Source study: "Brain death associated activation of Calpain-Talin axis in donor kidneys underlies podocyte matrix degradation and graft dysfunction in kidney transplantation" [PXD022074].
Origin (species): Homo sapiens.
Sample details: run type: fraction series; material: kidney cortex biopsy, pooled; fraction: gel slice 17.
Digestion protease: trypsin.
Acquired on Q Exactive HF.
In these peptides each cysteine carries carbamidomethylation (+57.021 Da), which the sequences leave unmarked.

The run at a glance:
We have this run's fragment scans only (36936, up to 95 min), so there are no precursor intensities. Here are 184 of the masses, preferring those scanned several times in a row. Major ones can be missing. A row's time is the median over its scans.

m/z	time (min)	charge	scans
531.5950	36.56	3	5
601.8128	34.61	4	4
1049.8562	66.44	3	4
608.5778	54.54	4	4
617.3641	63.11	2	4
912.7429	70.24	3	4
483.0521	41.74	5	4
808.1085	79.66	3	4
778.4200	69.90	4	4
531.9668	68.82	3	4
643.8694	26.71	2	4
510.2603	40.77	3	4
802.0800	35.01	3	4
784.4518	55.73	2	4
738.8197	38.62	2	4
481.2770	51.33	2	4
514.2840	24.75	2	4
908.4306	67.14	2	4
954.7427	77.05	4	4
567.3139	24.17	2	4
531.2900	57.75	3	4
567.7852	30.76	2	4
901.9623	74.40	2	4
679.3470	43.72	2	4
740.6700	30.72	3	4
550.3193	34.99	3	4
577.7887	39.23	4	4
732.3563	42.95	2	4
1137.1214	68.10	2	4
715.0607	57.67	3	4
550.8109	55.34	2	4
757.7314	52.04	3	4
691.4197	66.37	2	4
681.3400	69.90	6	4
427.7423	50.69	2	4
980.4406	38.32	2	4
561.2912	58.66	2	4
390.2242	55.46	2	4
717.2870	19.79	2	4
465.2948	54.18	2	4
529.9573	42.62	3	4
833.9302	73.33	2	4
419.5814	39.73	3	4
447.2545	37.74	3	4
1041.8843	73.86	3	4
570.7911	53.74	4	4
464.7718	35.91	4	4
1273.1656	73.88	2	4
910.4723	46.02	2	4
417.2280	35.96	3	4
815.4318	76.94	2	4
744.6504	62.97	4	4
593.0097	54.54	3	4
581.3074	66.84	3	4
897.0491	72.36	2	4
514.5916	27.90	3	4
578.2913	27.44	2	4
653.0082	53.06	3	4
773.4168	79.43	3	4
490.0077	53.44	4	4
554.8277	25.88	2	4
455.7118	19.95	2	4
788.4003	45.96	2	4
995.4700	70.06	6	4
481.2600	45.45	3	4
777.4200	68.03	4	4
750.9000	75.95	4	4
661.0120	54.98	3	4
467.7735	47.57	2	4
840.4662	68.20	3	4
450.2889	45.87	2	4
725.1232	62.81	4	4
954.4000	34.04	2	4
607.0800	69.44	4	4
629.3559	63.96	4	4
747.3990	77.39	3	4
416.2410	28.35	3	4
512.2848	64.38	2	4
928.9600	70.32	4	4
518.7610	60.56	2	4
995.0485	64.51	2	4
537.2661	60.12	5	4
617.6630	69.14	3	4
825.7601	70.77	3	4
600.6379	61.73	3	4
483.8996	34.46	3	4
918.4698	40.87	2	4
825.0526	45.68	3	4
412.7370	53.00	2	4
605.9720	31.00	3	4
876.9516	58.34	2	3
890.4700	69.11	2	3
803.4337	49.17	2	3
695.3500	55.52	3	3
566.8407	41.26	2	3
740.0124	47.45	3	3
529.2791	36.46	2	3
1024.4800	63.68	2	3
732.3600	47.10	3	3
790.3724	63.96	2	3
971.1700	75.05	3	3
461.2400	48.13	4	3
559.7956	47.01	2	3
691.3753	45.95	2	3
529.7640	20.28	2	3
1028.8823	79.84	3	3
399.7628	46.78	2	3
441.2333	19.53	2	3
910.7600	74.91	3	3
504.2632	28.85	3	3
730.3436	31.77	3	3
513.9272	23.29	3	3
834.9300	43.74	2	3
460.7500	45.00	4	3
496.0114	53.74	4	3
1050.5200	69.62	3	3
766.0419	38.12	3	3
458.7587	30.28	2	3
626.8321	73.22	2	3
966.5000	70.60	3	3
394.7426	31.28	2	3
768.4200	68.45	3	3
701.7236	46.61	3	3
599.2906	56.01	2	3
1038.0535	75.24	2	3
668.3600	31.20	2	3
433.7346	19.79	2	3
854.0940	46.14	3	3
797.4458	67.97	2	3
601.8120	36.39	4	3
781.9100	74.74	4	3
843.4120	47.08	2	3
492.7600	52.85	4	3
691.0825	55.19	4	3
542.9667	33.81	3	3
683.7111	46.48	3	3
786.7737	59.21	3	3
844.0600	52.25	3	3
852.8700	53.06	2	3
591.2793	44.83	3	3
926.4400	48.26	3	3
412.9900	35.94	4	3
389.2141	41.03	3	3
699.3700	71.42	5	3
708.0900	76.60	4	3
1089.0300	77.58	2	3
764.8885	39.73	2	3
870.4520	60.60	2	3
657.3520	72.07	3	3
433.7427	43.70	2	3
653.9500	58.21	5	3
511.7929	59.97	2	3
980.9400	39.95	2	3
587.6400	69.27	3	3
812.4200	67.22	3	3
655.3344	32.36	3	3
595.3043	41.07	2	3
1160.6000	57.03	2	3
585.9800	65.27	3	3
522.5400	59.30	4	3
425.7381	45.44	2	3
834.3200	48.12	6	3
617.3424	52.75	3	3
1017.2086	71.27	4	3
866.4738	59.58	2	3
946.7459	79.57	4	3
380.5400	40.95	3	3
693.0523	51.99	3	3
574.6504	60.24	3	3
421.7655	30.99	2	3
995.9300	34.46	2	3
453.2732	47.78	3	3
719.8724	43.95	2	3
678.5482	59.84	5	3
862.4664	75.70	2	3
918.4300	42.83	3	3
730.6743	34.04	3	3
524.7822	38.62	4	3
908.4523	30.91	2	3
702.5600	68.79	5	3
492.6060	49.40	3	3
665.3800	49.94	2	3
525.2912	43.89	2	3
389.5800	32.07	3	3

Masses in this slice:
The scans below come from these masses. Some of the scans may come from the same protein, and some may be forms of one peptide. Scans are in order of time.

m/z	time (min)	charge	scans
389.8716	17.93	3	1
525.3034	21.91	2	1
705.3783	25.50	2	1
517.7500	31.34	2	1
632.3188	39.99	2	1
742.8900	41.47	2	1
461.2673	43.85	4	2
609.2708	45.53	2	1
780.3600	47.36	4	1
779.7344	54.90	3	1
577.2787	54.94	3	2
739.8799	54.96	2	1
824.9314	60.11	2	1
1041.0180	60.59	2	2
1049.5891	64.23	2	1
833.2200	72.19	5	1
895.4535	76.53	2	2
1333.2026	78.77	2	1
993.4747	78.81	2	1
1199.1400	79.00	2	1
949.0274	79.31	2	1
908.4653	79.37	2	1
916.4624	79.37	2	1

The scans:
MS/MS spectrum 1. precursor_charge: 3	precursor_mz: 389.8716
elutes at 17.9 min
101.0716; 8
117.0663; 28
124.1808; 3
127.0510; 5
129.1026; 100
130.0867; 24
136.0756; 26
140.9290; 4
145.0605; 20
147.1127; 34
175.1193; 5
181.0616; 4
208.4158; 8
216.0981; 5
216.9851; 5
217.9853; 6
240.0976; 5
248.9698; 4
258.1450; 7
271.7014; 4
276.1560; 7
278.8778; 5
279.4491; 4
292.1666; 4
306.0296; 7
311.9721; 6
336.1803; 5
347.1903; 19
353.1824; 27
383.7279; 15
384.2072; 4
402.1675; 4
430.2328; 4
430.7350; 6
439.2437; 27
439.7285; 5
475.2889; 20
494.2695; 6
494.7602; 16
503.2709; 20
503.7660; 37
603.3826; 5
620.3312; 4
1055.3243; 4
First choice: GSQEYKKAEK
Assignment confidence: near certain
Source protein: Probable serine carboxypeptidase CPVL (CPVL, Q9H3G5)
Fragment assignments: y1 at 147.1127, y2 at 276.1560, y3 at 347.1903, y4 at 475.2889, y5 at 603.3826, y6^2 at 383.7279, b2 at 145.0605, b4 at 402.1675, y1-H2O at 129.1026, y1-NH3 at 130.0867, y2-H2O at 258.1450, y7-H2O^2 at 439.2437, y7-NH3^2 at 439.7285, y8-H2O^2 at 503.2709, y8-NH3^2 at 503.7660, b2-H2O at 127.0510, a2 at 117.0663, SQ internal at 216.0981, YK internal at 292.1666, imm Q at 101.0716, imm Y at 136.0756

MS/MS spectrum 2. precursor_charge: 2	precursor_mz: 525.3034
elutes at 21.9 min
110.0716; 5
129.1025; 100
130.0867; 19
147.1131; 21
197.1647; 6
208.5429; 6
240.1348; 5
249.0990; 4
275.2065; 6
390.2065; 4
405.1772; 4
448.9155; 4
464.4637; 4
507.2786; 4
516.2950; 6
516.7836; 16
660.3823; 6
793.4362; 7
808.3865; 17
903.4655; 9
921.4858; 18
First choice: KQEFLEKK
Assignment confidence: near certain
Source protein: Charged multivesicular body protein 4b (CHMP4B, Q9H444) (or a close relative)
Fragment assignments: y1 at 147.1131, y2 at 275.2065, y6 at 793.4362, y7 at 921.4858, y1-H2O at 129.1025, y1-NH3 at 130.0867, b2-NH3 at 240.1348, p-H2O^2 at 516.2950, p-NH3^2 at 516.7836, QEF internal at 405.1772

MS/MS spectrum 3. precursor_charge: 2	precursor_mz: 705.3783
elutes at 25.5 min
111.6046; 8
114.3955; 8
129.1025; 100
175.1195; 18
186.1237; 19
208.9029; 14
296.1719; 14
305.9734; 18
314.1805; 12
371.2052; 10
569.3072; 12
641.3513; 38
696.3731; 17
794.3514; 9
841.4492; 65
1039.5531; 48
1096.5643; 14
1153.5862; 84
First choice: AGKGGPTPQEAIQR
Assignment confidence: very likely
Source protein: Charged multivesicular body protein 4b (CHMP4B, Q9H444)
Fragment assignments: y1 at 175.1195, y7 at 841.4492, y9 at 1039.5531, y10 at 1096.5643, y11 at 1153.5862, y12^2 at 641.3513, b4 at 314.1805, b5 at 371.2052, b7 at 569.3072, b4-H2O at 296.1719, p-H2O^2 at 696.3731, GK internal at 186.1237

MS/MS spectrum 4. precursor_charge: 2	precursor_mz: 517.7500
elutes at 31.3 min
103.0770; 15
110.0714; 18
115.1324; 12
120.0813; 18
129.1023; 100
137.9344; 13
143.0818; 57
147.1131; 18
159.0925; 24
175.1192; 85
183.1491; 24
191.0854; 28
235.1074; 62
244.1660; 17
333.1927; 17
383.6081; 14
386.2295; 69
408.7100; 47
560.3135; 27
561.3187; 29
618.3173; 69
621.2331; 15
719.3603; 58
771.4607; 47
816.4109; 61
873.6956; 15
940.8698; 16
First choice: unassigned

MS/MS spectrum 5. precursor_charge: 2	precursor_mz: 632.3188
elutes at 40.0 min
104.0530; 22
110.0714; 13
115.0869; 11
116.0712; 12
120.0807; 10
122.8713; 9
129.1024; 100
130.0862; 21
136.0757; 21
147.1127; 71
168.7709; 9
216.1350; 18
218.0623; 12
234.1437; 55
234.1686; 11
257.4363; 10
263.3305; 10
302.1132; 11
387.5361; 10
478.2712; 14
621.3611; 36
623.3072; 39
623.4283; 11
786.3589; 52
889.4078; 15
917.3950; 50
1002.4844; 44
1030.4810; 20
First choice: (ac)-LRDTEEMLSK
Assignment confidence: long shot
Source protein: Charged multivesicular body protein 4b (CHMP4B, Q9H444), if the peptide is right
Fragment assignments: y1 at 147.1127, y2 at 234.1437, y4 at 478.2712, b6 at 786.3589, b7 at 917.3950, b8 at 1030.4810, y1-H2O at 129.1024, y1-NH3 at 130.0862, y2-H2O at 216.1350, a7 at 889.4078, a8 at 1002.4844, p-H2O^2 at 623.3072, imm M at 104.0530

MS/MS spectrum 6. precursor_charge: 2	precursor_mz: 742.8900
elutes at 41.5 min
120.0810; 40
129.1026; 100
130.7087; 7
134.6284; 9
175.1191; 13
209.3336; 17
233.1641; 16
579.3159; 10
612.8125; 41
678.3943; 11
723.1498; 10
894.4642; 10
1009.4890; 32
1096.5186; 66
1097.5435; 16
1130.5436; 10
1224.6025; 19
First choice: IFKSDSEVAGYIR
Assignment confidence: near certain
Source protein: Probable serine carboxypeptidase CPVL (CPVL, Q9H3G5)
Fragment assignments: y1 at 175.1191, y5 at 579.3159, y6 at 678.3943, y8 at 894.4642, y9 at 1009.4890, y10 at 1096.5186, y11 at 1224.6025, y11^2 at 612.8125, a2 at 233.1641, imm F at 120.0810

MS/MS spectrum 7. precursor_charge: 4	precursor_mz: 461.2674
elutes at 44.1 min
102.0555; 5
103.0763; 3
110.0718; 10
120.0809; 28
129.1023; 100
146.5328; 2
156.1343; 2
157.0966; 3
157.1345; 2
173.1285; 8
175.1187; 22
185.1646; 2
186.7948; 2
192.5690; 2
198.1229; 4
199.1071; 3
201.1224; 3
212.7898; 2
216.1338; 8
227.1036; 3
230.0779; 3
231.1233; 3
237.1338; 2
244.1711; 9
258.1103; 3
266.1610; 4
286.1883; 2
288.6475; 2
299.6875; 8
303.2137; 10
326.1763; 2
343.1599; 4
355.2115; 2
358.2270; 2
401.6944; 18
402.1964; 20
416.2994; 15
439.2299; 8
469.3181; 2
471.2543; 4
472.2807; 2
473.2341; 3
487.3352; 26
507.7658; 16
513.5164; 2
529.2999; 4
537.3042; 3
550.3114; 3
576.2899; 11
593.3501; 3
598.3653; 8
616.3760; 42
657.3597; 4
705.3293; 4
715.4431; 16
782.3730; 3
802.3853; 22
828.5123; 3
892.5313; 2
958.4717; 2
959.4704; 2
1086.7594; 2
First choice: no confident match

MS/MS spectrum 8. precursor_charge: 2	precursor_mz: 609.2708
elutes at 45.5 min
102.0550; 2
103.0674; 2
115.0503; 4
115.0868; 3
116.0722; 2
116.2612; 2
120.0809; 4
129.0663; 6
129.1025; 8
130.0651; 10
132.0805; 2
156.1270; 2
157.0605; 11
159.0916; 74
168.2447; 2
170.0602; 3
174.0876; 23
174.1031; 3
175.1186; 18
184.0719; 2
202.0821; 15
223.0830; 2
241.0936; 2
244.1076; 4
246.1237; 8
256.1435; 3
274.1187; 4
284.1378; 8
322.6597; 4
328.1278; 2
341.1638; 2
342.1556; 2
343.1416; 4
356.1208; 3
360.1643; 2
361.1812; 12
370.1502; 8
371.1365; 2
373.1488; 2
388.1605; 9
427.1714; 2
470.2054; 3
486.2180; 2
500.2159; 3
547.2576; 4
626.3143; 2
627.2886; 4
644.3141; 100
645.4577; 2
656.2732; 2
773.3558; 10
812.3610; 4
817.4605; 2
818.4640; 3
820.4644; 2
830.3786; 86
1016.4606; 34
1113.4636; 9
First choice: NSWGEPWGER
Assignment confidence: near certain
Source protein: Cathepsin Z (CTSZ, Q9UBR2)
Fragment assignments: y1 at 175.1186, y3 at 361.1812, y4 at 547.2576, y5 at 644.3141, y5^2 at 322.6597, y6 at 773.3558, y7 at 830.3786, y8 at 1016.4606, b2 at 202.0821, b3 at 388.1605, y5-NH3 at 627.2886, y7-H2O at 812.3610, y8-NH3^2 at 500.2159, b2-H2O at 184.0719, b3-H2O at 370.1502, b3-NH3 at 371.1365, b4-H2O at 427.1714, a2 at 174.0876, a3 at 360.1643, WG internal at 244.1076, SW-CO internal at 246.1237, PW-CO internal at 256.1435, SW internal at 274.1187, PW internal at 284.1378, WGE internal at 373.1488, WGEP internal at 470.2054, imm E at 102.0550, imm W at 159.0916

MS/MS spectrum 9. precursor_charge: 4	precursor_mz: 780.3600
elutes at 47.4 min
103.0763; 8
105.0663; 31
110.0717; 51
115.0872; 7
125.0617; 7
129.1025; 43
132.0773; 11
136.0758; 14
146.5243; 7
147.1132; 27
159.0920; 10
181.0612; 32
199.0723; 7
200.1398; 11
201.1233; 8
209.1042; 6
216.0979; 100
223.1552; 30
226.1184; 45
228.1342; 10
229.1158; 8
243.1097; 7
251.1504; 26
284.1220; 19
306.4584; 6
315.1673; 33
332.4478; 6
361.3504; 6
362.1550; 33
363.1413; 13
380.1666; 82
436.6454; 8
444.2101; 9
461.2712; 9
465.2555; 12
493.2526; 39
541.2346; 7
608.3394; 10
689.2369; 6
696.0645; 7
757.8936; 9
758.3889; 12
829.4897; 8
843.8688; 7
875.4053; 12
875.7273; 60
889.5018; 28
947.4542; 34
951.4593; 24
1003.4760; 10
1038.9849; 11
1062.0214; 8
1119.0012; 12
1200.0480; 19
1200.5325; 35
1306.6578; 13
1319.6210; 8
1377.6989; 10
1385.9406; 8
First choice: NQHIPQYCGSCWAHASTSAMADRIN(deam)IK selected as M+1
Assignment confidence: toss-up
Not ruled out: NQHIPQYCGSCWAHASTSAMADRINIK selected as M+2, long shot; NQHIPQ(deam)YCGSCWAHASTSAMADRINIK selected as M+1, long shot
Source protein: Cathepsin Z (CTSZ, Q9UBR2)
Fragment assignments (top candidate): y1 at 147.1132, y14^2 at 758.3889, y19^2 at 1038.9849, y20^2 at 1119.0012, y21^2 at 1200.5325, y23^3 at 875.7273, b2 at 243.1097, b3 at 380.1666, b4 at 493.2526, y1-H2O at 129.1025, b3-H2O at 362.1550, b3-NH3 at 363.1413, b9-NH3^2 at 541.2346, a4 at 465.2555, imm H at 110.0717, imm Y at 136.0758, imm W at 159.0920

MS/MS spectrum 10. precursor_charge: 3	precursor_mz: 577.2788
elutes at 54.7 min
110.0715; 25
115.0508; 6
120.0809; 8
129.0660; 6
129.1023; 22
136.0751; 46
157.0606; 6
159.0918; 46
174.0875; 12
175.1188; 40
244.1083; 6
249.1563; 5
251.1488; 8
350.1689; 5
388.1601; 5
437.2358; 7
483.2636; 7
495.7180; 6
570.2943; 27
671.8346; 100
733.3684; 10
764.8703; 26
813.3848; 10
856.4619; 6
First choice: NSWGEPWGERGWLR
Assignment confidence: very likely
Source protein: Cathepsin Z (CTSZ, Q9UBR2)
Fragment assignments: y1 at 175.1188, y7^2 at 437.2358, y11^2 at 671.8346, y12^2 at 764.8703, b3 at 388.1601, y9-NH3^2 at 570.2943, a2 at 174.0875, WG internal at 244.1083, imm W at 159.0918

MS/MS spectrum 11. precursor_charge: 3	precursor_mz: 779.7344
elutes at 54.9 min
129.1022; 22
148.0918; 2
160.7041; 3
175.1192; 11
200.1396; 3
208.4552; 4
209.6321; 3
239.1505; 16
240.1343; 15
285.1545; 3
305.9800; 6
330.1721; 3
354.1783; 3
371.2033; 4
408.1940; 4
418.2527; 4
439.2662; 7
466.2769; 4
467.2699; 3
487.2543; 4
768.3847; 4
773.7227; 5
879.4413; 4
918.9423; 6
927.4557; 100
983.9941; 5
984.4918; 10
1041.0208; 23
First choice: QKNIPFYISVLEENEDSRR
Assignment confidence: very likely
Source protein: Glycine N-acyltransferase-like protein 1 (GLYATL1, Q969I3)
Fragment assignments: y1 at 175.1192, y3 at 418.2527, y3^2 at 209.6321, y15^2 at 927.4557, y16^2 at 983.9941, y17^2 at 1041.0208, b3 at 371.2033, y15-NH3^2 at 918.9423, b2-H2O at 239.1505, b2-NH3 at 240.1343, b3-NH3 at 354.1783, b4-H2O at 466.2769, p-H2O^3 at 773.7227, PFY internal at 408.1940, y16^2 M+1 at 984.4918

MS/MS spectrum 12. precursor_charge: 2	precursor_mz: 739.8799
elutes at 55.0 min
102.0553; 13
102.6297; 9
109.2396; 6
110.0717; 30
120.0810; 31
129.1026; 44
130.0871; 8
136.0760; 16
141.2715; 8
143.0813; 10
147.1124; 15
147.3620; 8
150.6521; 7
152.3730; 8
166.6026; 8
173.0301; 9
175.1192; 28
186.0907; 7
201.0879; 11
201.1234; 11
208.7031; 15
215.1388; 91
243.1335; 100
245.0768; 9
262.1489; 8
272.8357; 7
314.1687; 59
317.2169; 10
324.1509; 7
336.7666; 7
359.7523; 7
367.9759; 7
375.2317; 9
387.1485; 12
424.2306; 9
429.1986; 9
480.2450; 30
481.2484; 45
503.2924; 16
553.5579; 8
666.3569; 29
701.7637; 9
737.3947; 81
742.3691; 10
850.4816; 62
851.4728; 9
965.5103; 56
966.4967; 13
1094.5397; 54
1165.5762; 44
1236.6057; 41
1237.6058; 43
First choice: LEAAEDIAYQLSR
Assignment confidence: near certain
Source protein: Prohibitin 1 (PHB1, P35232)
Fragment assignments: y1 at 175.1192, y2 at 262.1489, y3 at 375.2317, y4 at 503.2924, y5 at 666.3569, y6 at 737.3947, y7 at 850.4816, y8 at 965.5103, y9 at 1094.5397, y10 at 1165.5762, y11 at 1236.6057, b2 at 243.1335, b3 at 314.1687, b7 at 742.3691, a2 at 215.1388, AA internal at 143.0813, EA internal at 201.0879, LS internal at 201.1234, ED internal at 245.0768, AAED internal at 387.1485, AEDI internal at 429.1986, imm E at 102.0553, imm Y at 136.0760, y11 M+1 at 1237.6058

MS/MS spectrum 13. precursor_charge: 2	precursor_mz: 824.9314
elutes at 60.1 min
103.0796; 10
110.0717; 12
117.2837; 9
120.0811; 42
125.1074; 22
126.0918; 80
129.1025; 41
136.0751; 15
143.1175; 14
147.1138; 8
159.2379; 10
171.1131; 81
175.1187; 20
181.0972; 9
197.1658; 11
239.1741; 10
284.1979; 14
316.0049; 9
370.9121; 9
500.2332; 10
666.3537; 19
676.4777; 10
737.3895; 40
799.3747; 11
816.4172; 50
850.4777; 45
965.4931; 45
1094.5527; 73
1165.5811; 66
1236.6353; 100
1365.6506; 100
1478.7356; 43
Against scan 12, the neutral mass is about 170.10 Da heavier. Shared peaks include that scan's y1, y5, y6, y7, y8, y9 and y10.
First choice: (ac)-KLEAAEDIAYQLSR
Assignment confidence: very likely
Source protein: Prohibitin 1 (PHB1, P35232)
Fragment assignments: y1 at 175.1187, y5 at 666.3537, y6 at 737.3895, y7 at 850.4777, y8 at 965.4931, y9 at 1094.5527, y10 at 1165.5811, y11 at 1236.6353, y12 at 1365.6506, y13 at 1478.7356, b1 at 171.1131, b2 at 284.1979, b7 at 799.3747, a1 at 143.1175, p-NH3^2 at 816.4172, imm Y at 136.0751

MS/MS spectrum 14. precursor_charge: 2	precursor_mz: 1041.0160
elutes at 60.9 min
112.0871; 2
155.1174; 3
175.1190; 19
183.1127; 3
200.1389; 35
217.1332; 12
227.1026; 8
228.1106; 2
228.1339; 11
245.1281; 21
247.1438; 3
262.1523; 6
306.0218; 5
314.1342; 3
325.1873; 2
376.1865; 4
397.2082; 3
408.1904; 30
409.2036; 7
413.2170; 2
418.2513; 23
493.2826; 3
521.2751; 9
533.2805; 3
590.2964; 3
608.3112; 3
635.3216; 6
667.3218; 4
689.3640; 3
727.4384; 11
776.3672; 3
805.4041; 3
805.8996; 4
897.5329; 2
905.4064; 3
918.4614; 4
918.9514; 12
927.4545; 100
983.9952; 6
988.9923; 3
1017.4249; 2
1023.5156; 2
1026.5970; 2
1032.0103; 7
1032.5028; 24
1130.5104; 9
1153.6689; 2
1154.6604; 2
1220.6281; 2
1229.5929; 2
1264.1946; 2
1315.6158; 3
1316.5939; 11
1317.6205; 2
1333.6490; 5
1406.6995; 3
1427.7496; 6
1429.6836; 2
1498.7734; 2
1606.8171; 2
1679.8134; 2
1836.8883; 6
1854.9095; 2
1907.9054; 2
Compared with scan 11, this peptide measures about 256.16 Da lighter. Shared peaks include that scan's y1, y3, y15^2 and y16^2.
First choice: NIPFYISVLEENEDSRR
Assignment confidence: near certain
Source protein: Glycine N-acyltransferase-like protein 1 (GLYATL1, Q969I3)
Fragment assignments: y1 at 175.1190, y3 at 418.2513, y4 at 533.2805, y6 at 776.3672, y7 at 905.4064, y11 at 1333.6490, y11^2 at 667.3218, y13^2 at 805.4041, y15^2 at 927.4545, y16^2 at 983.9952, b2 at 228.1339, b3 at 325.1873, b5 at 635.3216, y8-NH3 at 1017.4249, y9-NH3 at 1130.5104, y10-NH3 at 1229.5929, y11-H2O at 1315.6158, y11-NH3 at 1316.5939, y12-NH3 at 1429.6836, y15-NH3 at 1836.8883, y15-H2O^2 at 918.4614, y15-NH3^2 at 918.9514, a2 at 200.1389, p-H2O^2 at 1032.0103, p-NH3^2 at 1032.5028, PF-CO internal at 217.1332, PF internal at 245.1281, PFY internal at 408.1904, IPFY internal at 521.2751, PFYIS internal at 608.3112, imm R-NH3 at 112.0871, y13^2 M+1 at 805.8996

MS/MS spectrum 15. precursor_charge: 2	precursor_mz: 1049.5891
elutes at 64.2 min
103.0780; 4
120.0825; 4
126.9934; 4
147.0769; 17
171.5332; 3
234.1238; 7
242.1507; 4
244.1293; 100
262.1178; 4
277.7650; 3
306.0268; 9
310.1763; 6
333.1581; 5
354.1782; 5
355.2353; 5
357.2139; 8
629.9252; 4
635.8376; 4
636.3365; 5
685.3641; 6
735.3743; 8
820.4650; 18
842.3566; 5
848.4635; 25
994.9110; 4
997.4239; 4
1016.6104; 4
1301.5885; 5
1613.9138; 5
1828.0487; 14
First choice: SRNITYLPAGQSVLLQLPQ
Assignment confidence: very likely
Source protein: Prohibitin 1 (PHB1, P35232)
Fragment assignments: y1 at 147.0769, y2 at 244.1293, y3 at 357.2139, b6 at 735.3743, b7 at 848.4635, b15 at 1613.9138, b12-H2O^2 at 635.8376, b13-H2O^2 at 685.3641, a7 at 820.4650, LQ internal at 242.1507, PAGQ internal at 354.1782, LLQ internal at 355.2353, b12-H2O^2 M+1 at 636.3365

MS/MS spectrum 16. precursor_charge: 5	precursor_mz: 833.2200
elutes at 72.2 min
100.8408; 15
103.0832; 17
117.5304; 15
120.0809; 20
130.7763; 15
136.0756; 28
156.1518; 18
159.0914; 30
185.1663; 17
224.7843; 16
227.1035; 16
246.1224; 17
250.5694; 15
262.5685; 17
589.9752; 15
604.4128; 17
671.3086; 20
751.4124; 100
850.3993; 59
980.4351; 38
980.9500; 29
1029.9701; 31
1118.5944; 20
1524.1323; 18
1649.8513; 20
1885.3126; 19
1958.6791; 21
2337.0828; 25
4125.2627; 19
First choice: VYGSVYHINHGNPFNMEVLVDSWPEYQMVIIRPQK selected as M+2
Assignment confidence: toss-up
Source protein: Glycine N-acyltransferase-like protein 1 (GLYATL1, Q969I3), if the peptide is right
Fragment assignments: y12^2 at 751.4124, b12^2 at 671.3086, b15^2 at 850.3993, b17^2 at 980.4351, b18^2 at 1029.9701, imm F at 120.0809, imm Y at 136.0756, imm W at 159.0914

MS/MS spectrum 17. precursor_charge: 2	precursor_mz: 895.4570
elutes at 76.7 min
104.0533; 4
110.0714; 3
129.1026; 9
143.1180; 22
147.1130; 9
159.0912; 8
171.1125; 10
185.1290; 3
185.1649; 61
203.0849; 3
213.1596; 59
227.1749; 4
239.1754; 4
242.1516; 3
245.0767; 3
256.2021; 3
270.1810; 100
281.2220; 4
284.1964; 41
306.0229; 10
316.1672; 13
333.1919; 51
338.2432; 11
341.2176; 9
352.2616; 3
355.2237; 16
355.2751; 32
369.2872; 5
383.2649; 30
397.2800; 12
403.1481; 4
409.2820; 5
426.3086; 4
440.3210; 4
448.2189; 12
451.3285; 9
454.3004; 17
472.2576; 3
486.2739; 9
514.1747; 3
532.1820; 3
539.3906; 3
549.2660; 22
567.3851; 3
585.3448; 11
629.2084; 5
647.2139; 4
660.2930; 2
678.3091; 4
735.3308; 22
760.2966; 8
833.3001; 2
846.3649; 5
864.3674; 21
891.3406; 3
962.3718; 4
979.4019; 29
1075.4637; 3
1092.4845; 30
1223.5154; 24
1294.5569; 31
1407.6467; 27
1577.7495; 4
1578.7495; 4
First choice: VLGILAMIDEGETDWK
Assignment confidence: near certain
Source protein: Inorganic pyrophosphatase (PPA1, Q15181)
Fragment assignments: y1 at 147.1130, y2 at 333.1919, y3 at 448.2189, y4 at 549.2660, y5 at 678.3091, y6 at 735.3308, y7 at 864.3674, y8 at 979.4019, y9 at 1092.4845, y10 at 1223.5154, y11 at 1294.5569, y12 at 1407.6467, y14 at 1577.7495, b2 at 213.1596, b3 at 270.1810, b4 at 383.2649, b6 at 567.3851, y1-H2O at 129.1026, y2-NH3 at 316.1672, y5-H2O at 660.2930, y7-H2O at 846.3649, y8-NH3 at 962.3718, y9-NH3 at 1075.4637, a2 at 185.1649, a6 at 539.3906, LG-CO internal at 143.1180, LG internal at 171.1125, LA internal at 185.1290, AM internal at 203.0849, IL internal at 227.1749, DE internal at 245.0767, LGI internal at 284.1964, LGIL internal at 397.2800, GETD internal at 403.1481, imm M at 104.0533, imm W at 159.0912, y14 M+1 at 1578.7495

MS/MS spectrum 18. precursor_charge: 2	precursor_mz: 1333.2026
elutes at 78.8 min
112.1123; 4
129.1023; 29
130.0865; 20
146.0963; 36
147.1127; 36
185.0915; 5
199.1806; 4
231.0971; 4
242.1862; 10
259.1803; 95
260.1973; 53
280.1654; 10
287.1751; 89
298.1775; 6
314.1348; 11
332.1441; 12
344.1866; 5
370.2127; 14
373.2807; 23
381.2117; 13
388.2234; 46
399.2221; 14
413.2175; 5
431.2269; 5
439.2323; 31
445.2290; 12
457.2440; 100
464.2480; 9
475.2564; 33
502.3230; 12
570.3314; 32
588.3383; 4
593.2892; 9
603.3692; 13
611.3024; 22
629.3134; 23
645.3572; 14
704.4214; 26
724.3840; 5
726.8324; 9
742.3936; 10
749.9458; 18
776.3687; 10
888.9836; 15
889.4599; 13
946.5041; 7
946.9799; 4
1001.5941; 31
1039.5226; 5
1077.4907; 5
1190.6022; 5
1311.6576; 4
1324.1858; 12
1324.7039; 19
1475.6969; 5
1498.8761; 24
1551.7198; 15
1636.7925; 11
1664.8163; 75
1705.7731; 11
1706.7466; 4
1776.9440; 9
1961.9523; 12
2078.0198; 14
First choice: (+26)-IFTSIGEDYDERVLPSITTEILK
Assignment confidence: very likely
Source protein: Prohibitin 1 (PHB1, P35232)
Fragment assignments: y1 at 147.1127, y2 at 260.1973, y3 at 373.2807, y4 at 502.3230, y5 at 603.3692, y6 at 704.4214, y9 at 1001.5941, y13 at 1498.8761, y13^2 at 749.9458, y15 at 1776.9440, y15^2 at 888.9836, y16^2 at 946.5041, y18^2 at 1039.5226, b2 at 287.1751, b3 at 388.2234, b4 at 475.2564, b5 at 588.3383, b6 at 645.3572, b12^2 at 726.8324, b13 at 1551.7198, b13^2 at 776.3687, b14 at 1664.8163, b17 at 1961.9523, y1-H2O at 129.1023, y1-NH3 at 130.0865, y2-H2O at 242.1862, b3-H2O at 370.2127, b4-H2O at 457.2440, b5-H2O at 570.3314, a1 at 112.1123, a2 at 259.1803, p-H2O^2 at 1324.1858, p-NH3^2 at 1324.7039, PS internal at 185.0915, TE internal at 231.0971, LPS-H2O internal at 280.1654, LPS internal at 298.1775, TTE-H2O internal at 314.1348, TTE internal at 332.1441, PSIT internal at 399.2221, ITTE internal at 445.2290, PSITTE internal at 629.3134

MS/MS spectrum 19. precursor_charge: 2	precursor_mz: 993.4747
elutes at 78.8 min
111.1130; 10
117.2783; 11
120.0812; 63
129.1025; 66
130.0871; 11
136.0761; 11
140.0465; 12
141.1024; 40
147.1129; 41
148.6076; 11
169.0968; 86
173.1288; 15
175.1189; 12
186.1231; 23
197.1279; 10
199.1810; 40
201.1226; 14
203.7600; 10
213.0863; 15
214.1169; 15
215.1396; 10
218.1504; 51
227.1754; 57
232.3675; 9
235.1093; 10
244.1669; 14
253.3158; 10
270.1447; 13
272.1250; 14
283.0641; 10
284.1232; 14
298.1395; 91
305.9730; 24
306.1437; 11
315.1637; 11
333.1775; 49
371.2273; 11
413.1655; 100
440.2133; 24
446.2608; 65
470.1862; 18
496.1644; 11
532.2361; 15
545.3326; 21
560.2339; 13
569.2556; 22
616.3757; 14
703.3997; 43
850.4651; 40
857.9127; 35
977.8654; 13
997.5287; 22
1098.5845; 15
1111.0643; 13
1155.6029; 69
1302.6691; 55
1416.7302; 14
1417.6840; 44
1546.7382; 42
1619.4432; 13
First choice: VGDPAEDFGTFFSAVIDAK
Assignment confidence: near certain
Source protein: Delta-1-pyrroline-5-carboxylate dehydrogenase, mitochondrial (ALDH4A1, P30038)
Fragment assignments: y1 at 147.1129, y2 at 218.1504, y3 at 333.1775, y4 at 446.2608, y5 at 545.3326, y6 at 616.3757, y7 at 703.3997, y8 at 850.4651, y9 at 997.5287, y10 at 1098.5845, y11 at 1155.6029, y12 at 1302.6691, y13 at 1417.6840, y14 at 1546.7382, y16^2 at 857.9127, b3 at 272.1250, b5 at 440.2133, b6 at 569.2556, y1-NH3 at 130.0871, y2-NH3 at 201.1226, y3-H2O at 315.1637, a2 at 129.1025, PA-CO internal at 141.1024, PA internal at 169.0968, DP internal at 213.0863, FS internal at 235.1093, DPA internal at 284.1232, PAE internal at 298.1395, FGT internal at 306.1437, SAVI internal at 371.2273, DPAE internal at 413.1655, PAEDF internal at 560.2339, imm F at 120.0812

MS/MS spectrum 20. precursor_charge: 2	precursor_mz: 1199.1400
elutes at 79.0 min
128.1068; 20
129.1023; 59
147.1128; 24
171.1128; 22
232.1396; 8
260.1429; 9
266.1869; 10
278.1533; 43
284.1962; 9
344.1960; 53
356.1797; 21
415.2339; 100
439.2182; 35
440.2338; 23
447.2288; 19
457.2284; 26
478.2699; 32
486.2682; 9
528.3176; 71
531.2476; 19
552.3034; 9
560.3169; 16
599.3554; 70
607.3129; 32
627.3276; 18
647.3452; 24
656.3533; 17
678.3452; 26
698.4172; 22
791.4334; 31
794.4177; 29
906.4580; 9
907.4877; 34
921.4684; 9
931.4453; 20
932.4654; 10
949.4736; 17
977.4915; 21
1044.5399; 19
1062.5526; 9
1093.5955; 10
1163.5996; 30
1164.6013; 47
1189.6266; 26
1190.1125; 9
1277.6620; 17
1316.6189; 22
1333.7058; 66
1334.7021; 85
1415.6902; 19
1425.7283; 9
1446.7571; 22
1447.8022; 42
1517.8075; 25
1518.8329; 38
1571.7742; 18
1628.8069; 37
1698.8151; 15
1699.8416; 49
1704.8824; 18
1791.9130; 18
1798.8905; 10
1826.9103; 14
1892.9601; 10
First choice: (+26)-FGLALAVAGGVVNSALYNVDAGHR
Assignment confidence: very likely
Source protein: Prohibitin 1 (PHB1, P35232)
Fragment assignments: y4 at 440.2338, y8 at 931.4453, y9 at 1044.5399, y12 at 1316.6189, y13 at 1415.6902, y15 at 1571.7742, y16 at 1628.8069, y17 at 1699.8416, y18 at 1798.8905, b3 at 344.1960, b4 at 415.2339, b5 at 528.3176, b6 at 599.3554, b7 at 698.4172, p-H2O^2 at 1190.1125, LAV internal at 284.1962

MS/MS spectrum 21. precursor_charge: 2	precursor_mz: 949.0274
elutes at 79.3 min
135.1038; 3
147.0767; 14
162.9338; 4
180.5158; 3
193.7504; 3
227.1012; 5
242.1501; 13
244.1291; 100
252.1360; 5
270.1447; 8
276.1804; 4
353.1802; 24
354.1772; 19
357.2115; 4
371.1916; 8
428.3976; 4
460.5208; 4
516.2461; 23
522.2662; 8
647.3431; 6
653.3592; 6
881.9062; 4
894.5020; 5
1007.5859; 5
First choice: (ac)-NITYLPAGQSVLLQLPQ
Assignment confidence: toss-up
Source protein: Prohibitin 1 (PHB1, P35232), if the peptide is right
Fragment assignments: y1 at 147.0767, y2 at 244.1291, y3 at 357.2115, b2 at 270.1447, b3 at 371.1916, b5 at 647.3431, y2-NH3 at 227.1012, y9-H2O at 1007.5859, b2-H2O at 252.1360, b3-H2O at 353.1802, b4-H2O at 516.2461, a2 at 242.1501, PAGQ internal at 354.1772

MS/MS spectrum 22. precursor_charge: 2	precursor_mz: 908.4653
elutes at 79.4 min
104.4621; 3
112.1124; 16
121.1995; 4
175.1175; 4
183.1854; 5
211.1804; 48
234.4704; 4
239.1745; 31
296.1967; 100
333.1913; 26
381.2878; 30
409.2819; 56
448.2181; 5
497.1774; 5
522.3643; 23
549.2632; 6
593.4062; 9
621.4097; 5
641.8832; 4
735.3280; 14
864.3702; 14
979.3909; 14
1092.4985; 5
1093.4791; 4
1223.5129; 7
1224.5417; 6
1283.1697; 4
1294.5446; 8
Against scan 17, the neutral mass is about 26.02 Da heavier. Shared peaks include that scan's y3, y4, y6, y7, y8, y9, y10 and y11. Shifted by that mass: scan 17's b2 to 239.1745, b3 to 296.1967, b4 to 409.2819, b6 to 593.4062.
First choice: (+26)-VLGILAMIDEGETDWK
Assignment confidence: very likely
Source protein: Inorganic pyrophosphatase (PPA1, Q15181)
Fragment assignments: y2 at 333.1913, y3 at 448.2181, y4 at 549.2632, y6 at 735.3280, y7 at 864.3702, y8 at 979.3909, y9 at 1092.4985, y10 at 1223.5129, y11 at 1294.5446, b2 at 239.1745, b3 at 296.1967, b4 at 409.2819, b5 at 522.3643, b6 at 593.4062, a2 at 211.1804, a4 at 381.2878

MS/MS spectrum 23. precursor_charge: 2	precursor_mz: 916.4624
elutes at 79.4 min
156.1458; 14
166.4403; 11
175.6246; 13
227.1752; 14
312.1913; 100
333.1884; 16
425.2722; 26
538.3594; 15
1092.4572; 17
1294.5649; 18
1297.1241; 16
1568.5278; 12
First choice: (ac)-VLGILAMIDEGETDWK
Assignment confidence: toss-up
Source protein: Inorganic pyrophosphatase (PPA1, Q15181), if the peptide is right
Fragment assignments: y2 at 333.1884, y11 at 1294.5649, b3 at 312.1913, b4 at 425.2722, b5 at 538.3594, a2 at 227.1752

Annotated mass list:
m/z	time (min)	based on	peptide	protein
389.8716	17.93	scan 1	GSQEYKKAEK	CPVL
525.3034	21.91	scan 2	KQEFLEKK	CHMP4B (or a close relative)
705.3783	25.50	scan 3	AGKGGPTPQEAIQR	CHMP4B
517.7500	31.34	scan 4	unassigned	-
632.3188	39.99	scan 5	(ac)-LRDTEEMLSK (only a guess)	CHMP4B, if the peptide is right
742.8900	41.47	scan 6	IFKSDSEVAGYIR	CPVL
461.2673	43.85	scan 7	unassigned	-
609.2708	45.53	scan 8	NSWGEPWGER	CTSZ
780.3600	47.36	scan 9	NQHIPQYCGSCWAHASTSAMADRIN(deam)IK selected as M+1 (uncertain)	CTSZ
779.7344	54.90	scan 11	QKNIPFYISVLEENEDSRR	GLYATL1
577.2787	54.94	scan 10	NSWGEPWGERGWLR	CTSZ
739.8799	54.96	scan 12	LEAAEDIAYQLSR	PHB1
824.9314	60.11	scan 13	(ac)-KLEAAEDIAYQLSR	PHB1
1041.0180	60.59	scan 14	NIPFYISVLEENEDSRR	GLYATL1
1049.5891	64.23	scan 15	SRNITYLPAGQSVLLQLPQ	PHB1
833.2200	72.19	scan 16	VYGSVYHINHGNPFNMEVLVDSWPEYQMVIIRPQK selected as M+2 (uncertain)	GLYATL1, if the peptide is right
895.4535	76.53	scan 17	VLGILAMIDEGETDWK	PPA1
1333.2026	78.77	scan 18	(+26)-IFTSIGEDYDERVLPSITTEILK	PHB1
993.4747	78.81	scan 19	VGDPAEDFGTFFSAVIDAK	ALDH4A1
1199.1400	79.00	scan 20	(+26)-FGLALAVAGGVVNSALYNVDAGHR	PHB1
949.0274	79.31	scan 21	(ac)-NITYLPAGQSVLLQLPQ (only a guess)	PHB1, if the peptide is right
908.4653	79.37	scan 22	(+26)-VLGILAMIDEGETDWK	PPA1
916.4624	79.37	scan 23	(ac)-VLGILAMIDEGETDWK (only a guess)	PPA1, if the peptide is right

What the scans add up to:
- Scans 1 and 6: 2 peptides of Probable serine carboxypeptidase CPVL (CPVL, Q9H3G5). These scans cover residues 407-416 and 421-433 of its 476 residues.
- Scans 2 and 3: 2 peptides of Charged multivesicular body protein 4b (CHMP4B, Q9H444). These scans cover residues 15-28 and 39-46 of its 224 residues. 1 of the peptides could also come from a close relative. Scan 5 may belong here too.
- Scans 8, 9 and 10: 3 peptides of Cathepsin Z (CTSZ, Q9UBR2). These scans cover residues 82-108 and 261-274 of its 303 residues.
- Scans 11 and 14: 2 peptides of Glycine N-acyltransferase-like protein 1 (GLYATL1, Q969I3). These scans cover residues 257-275 of its 302 residues. Scan 16 may belong here too.
- Scans 12, 13, 15, 18 and 20: 5 peptides of Prohibitin 1 (PHB1, P35232). These scans cover residues 12-35, 106-128 and 240-272 of its 272 residues. Scan 21 may belong here too.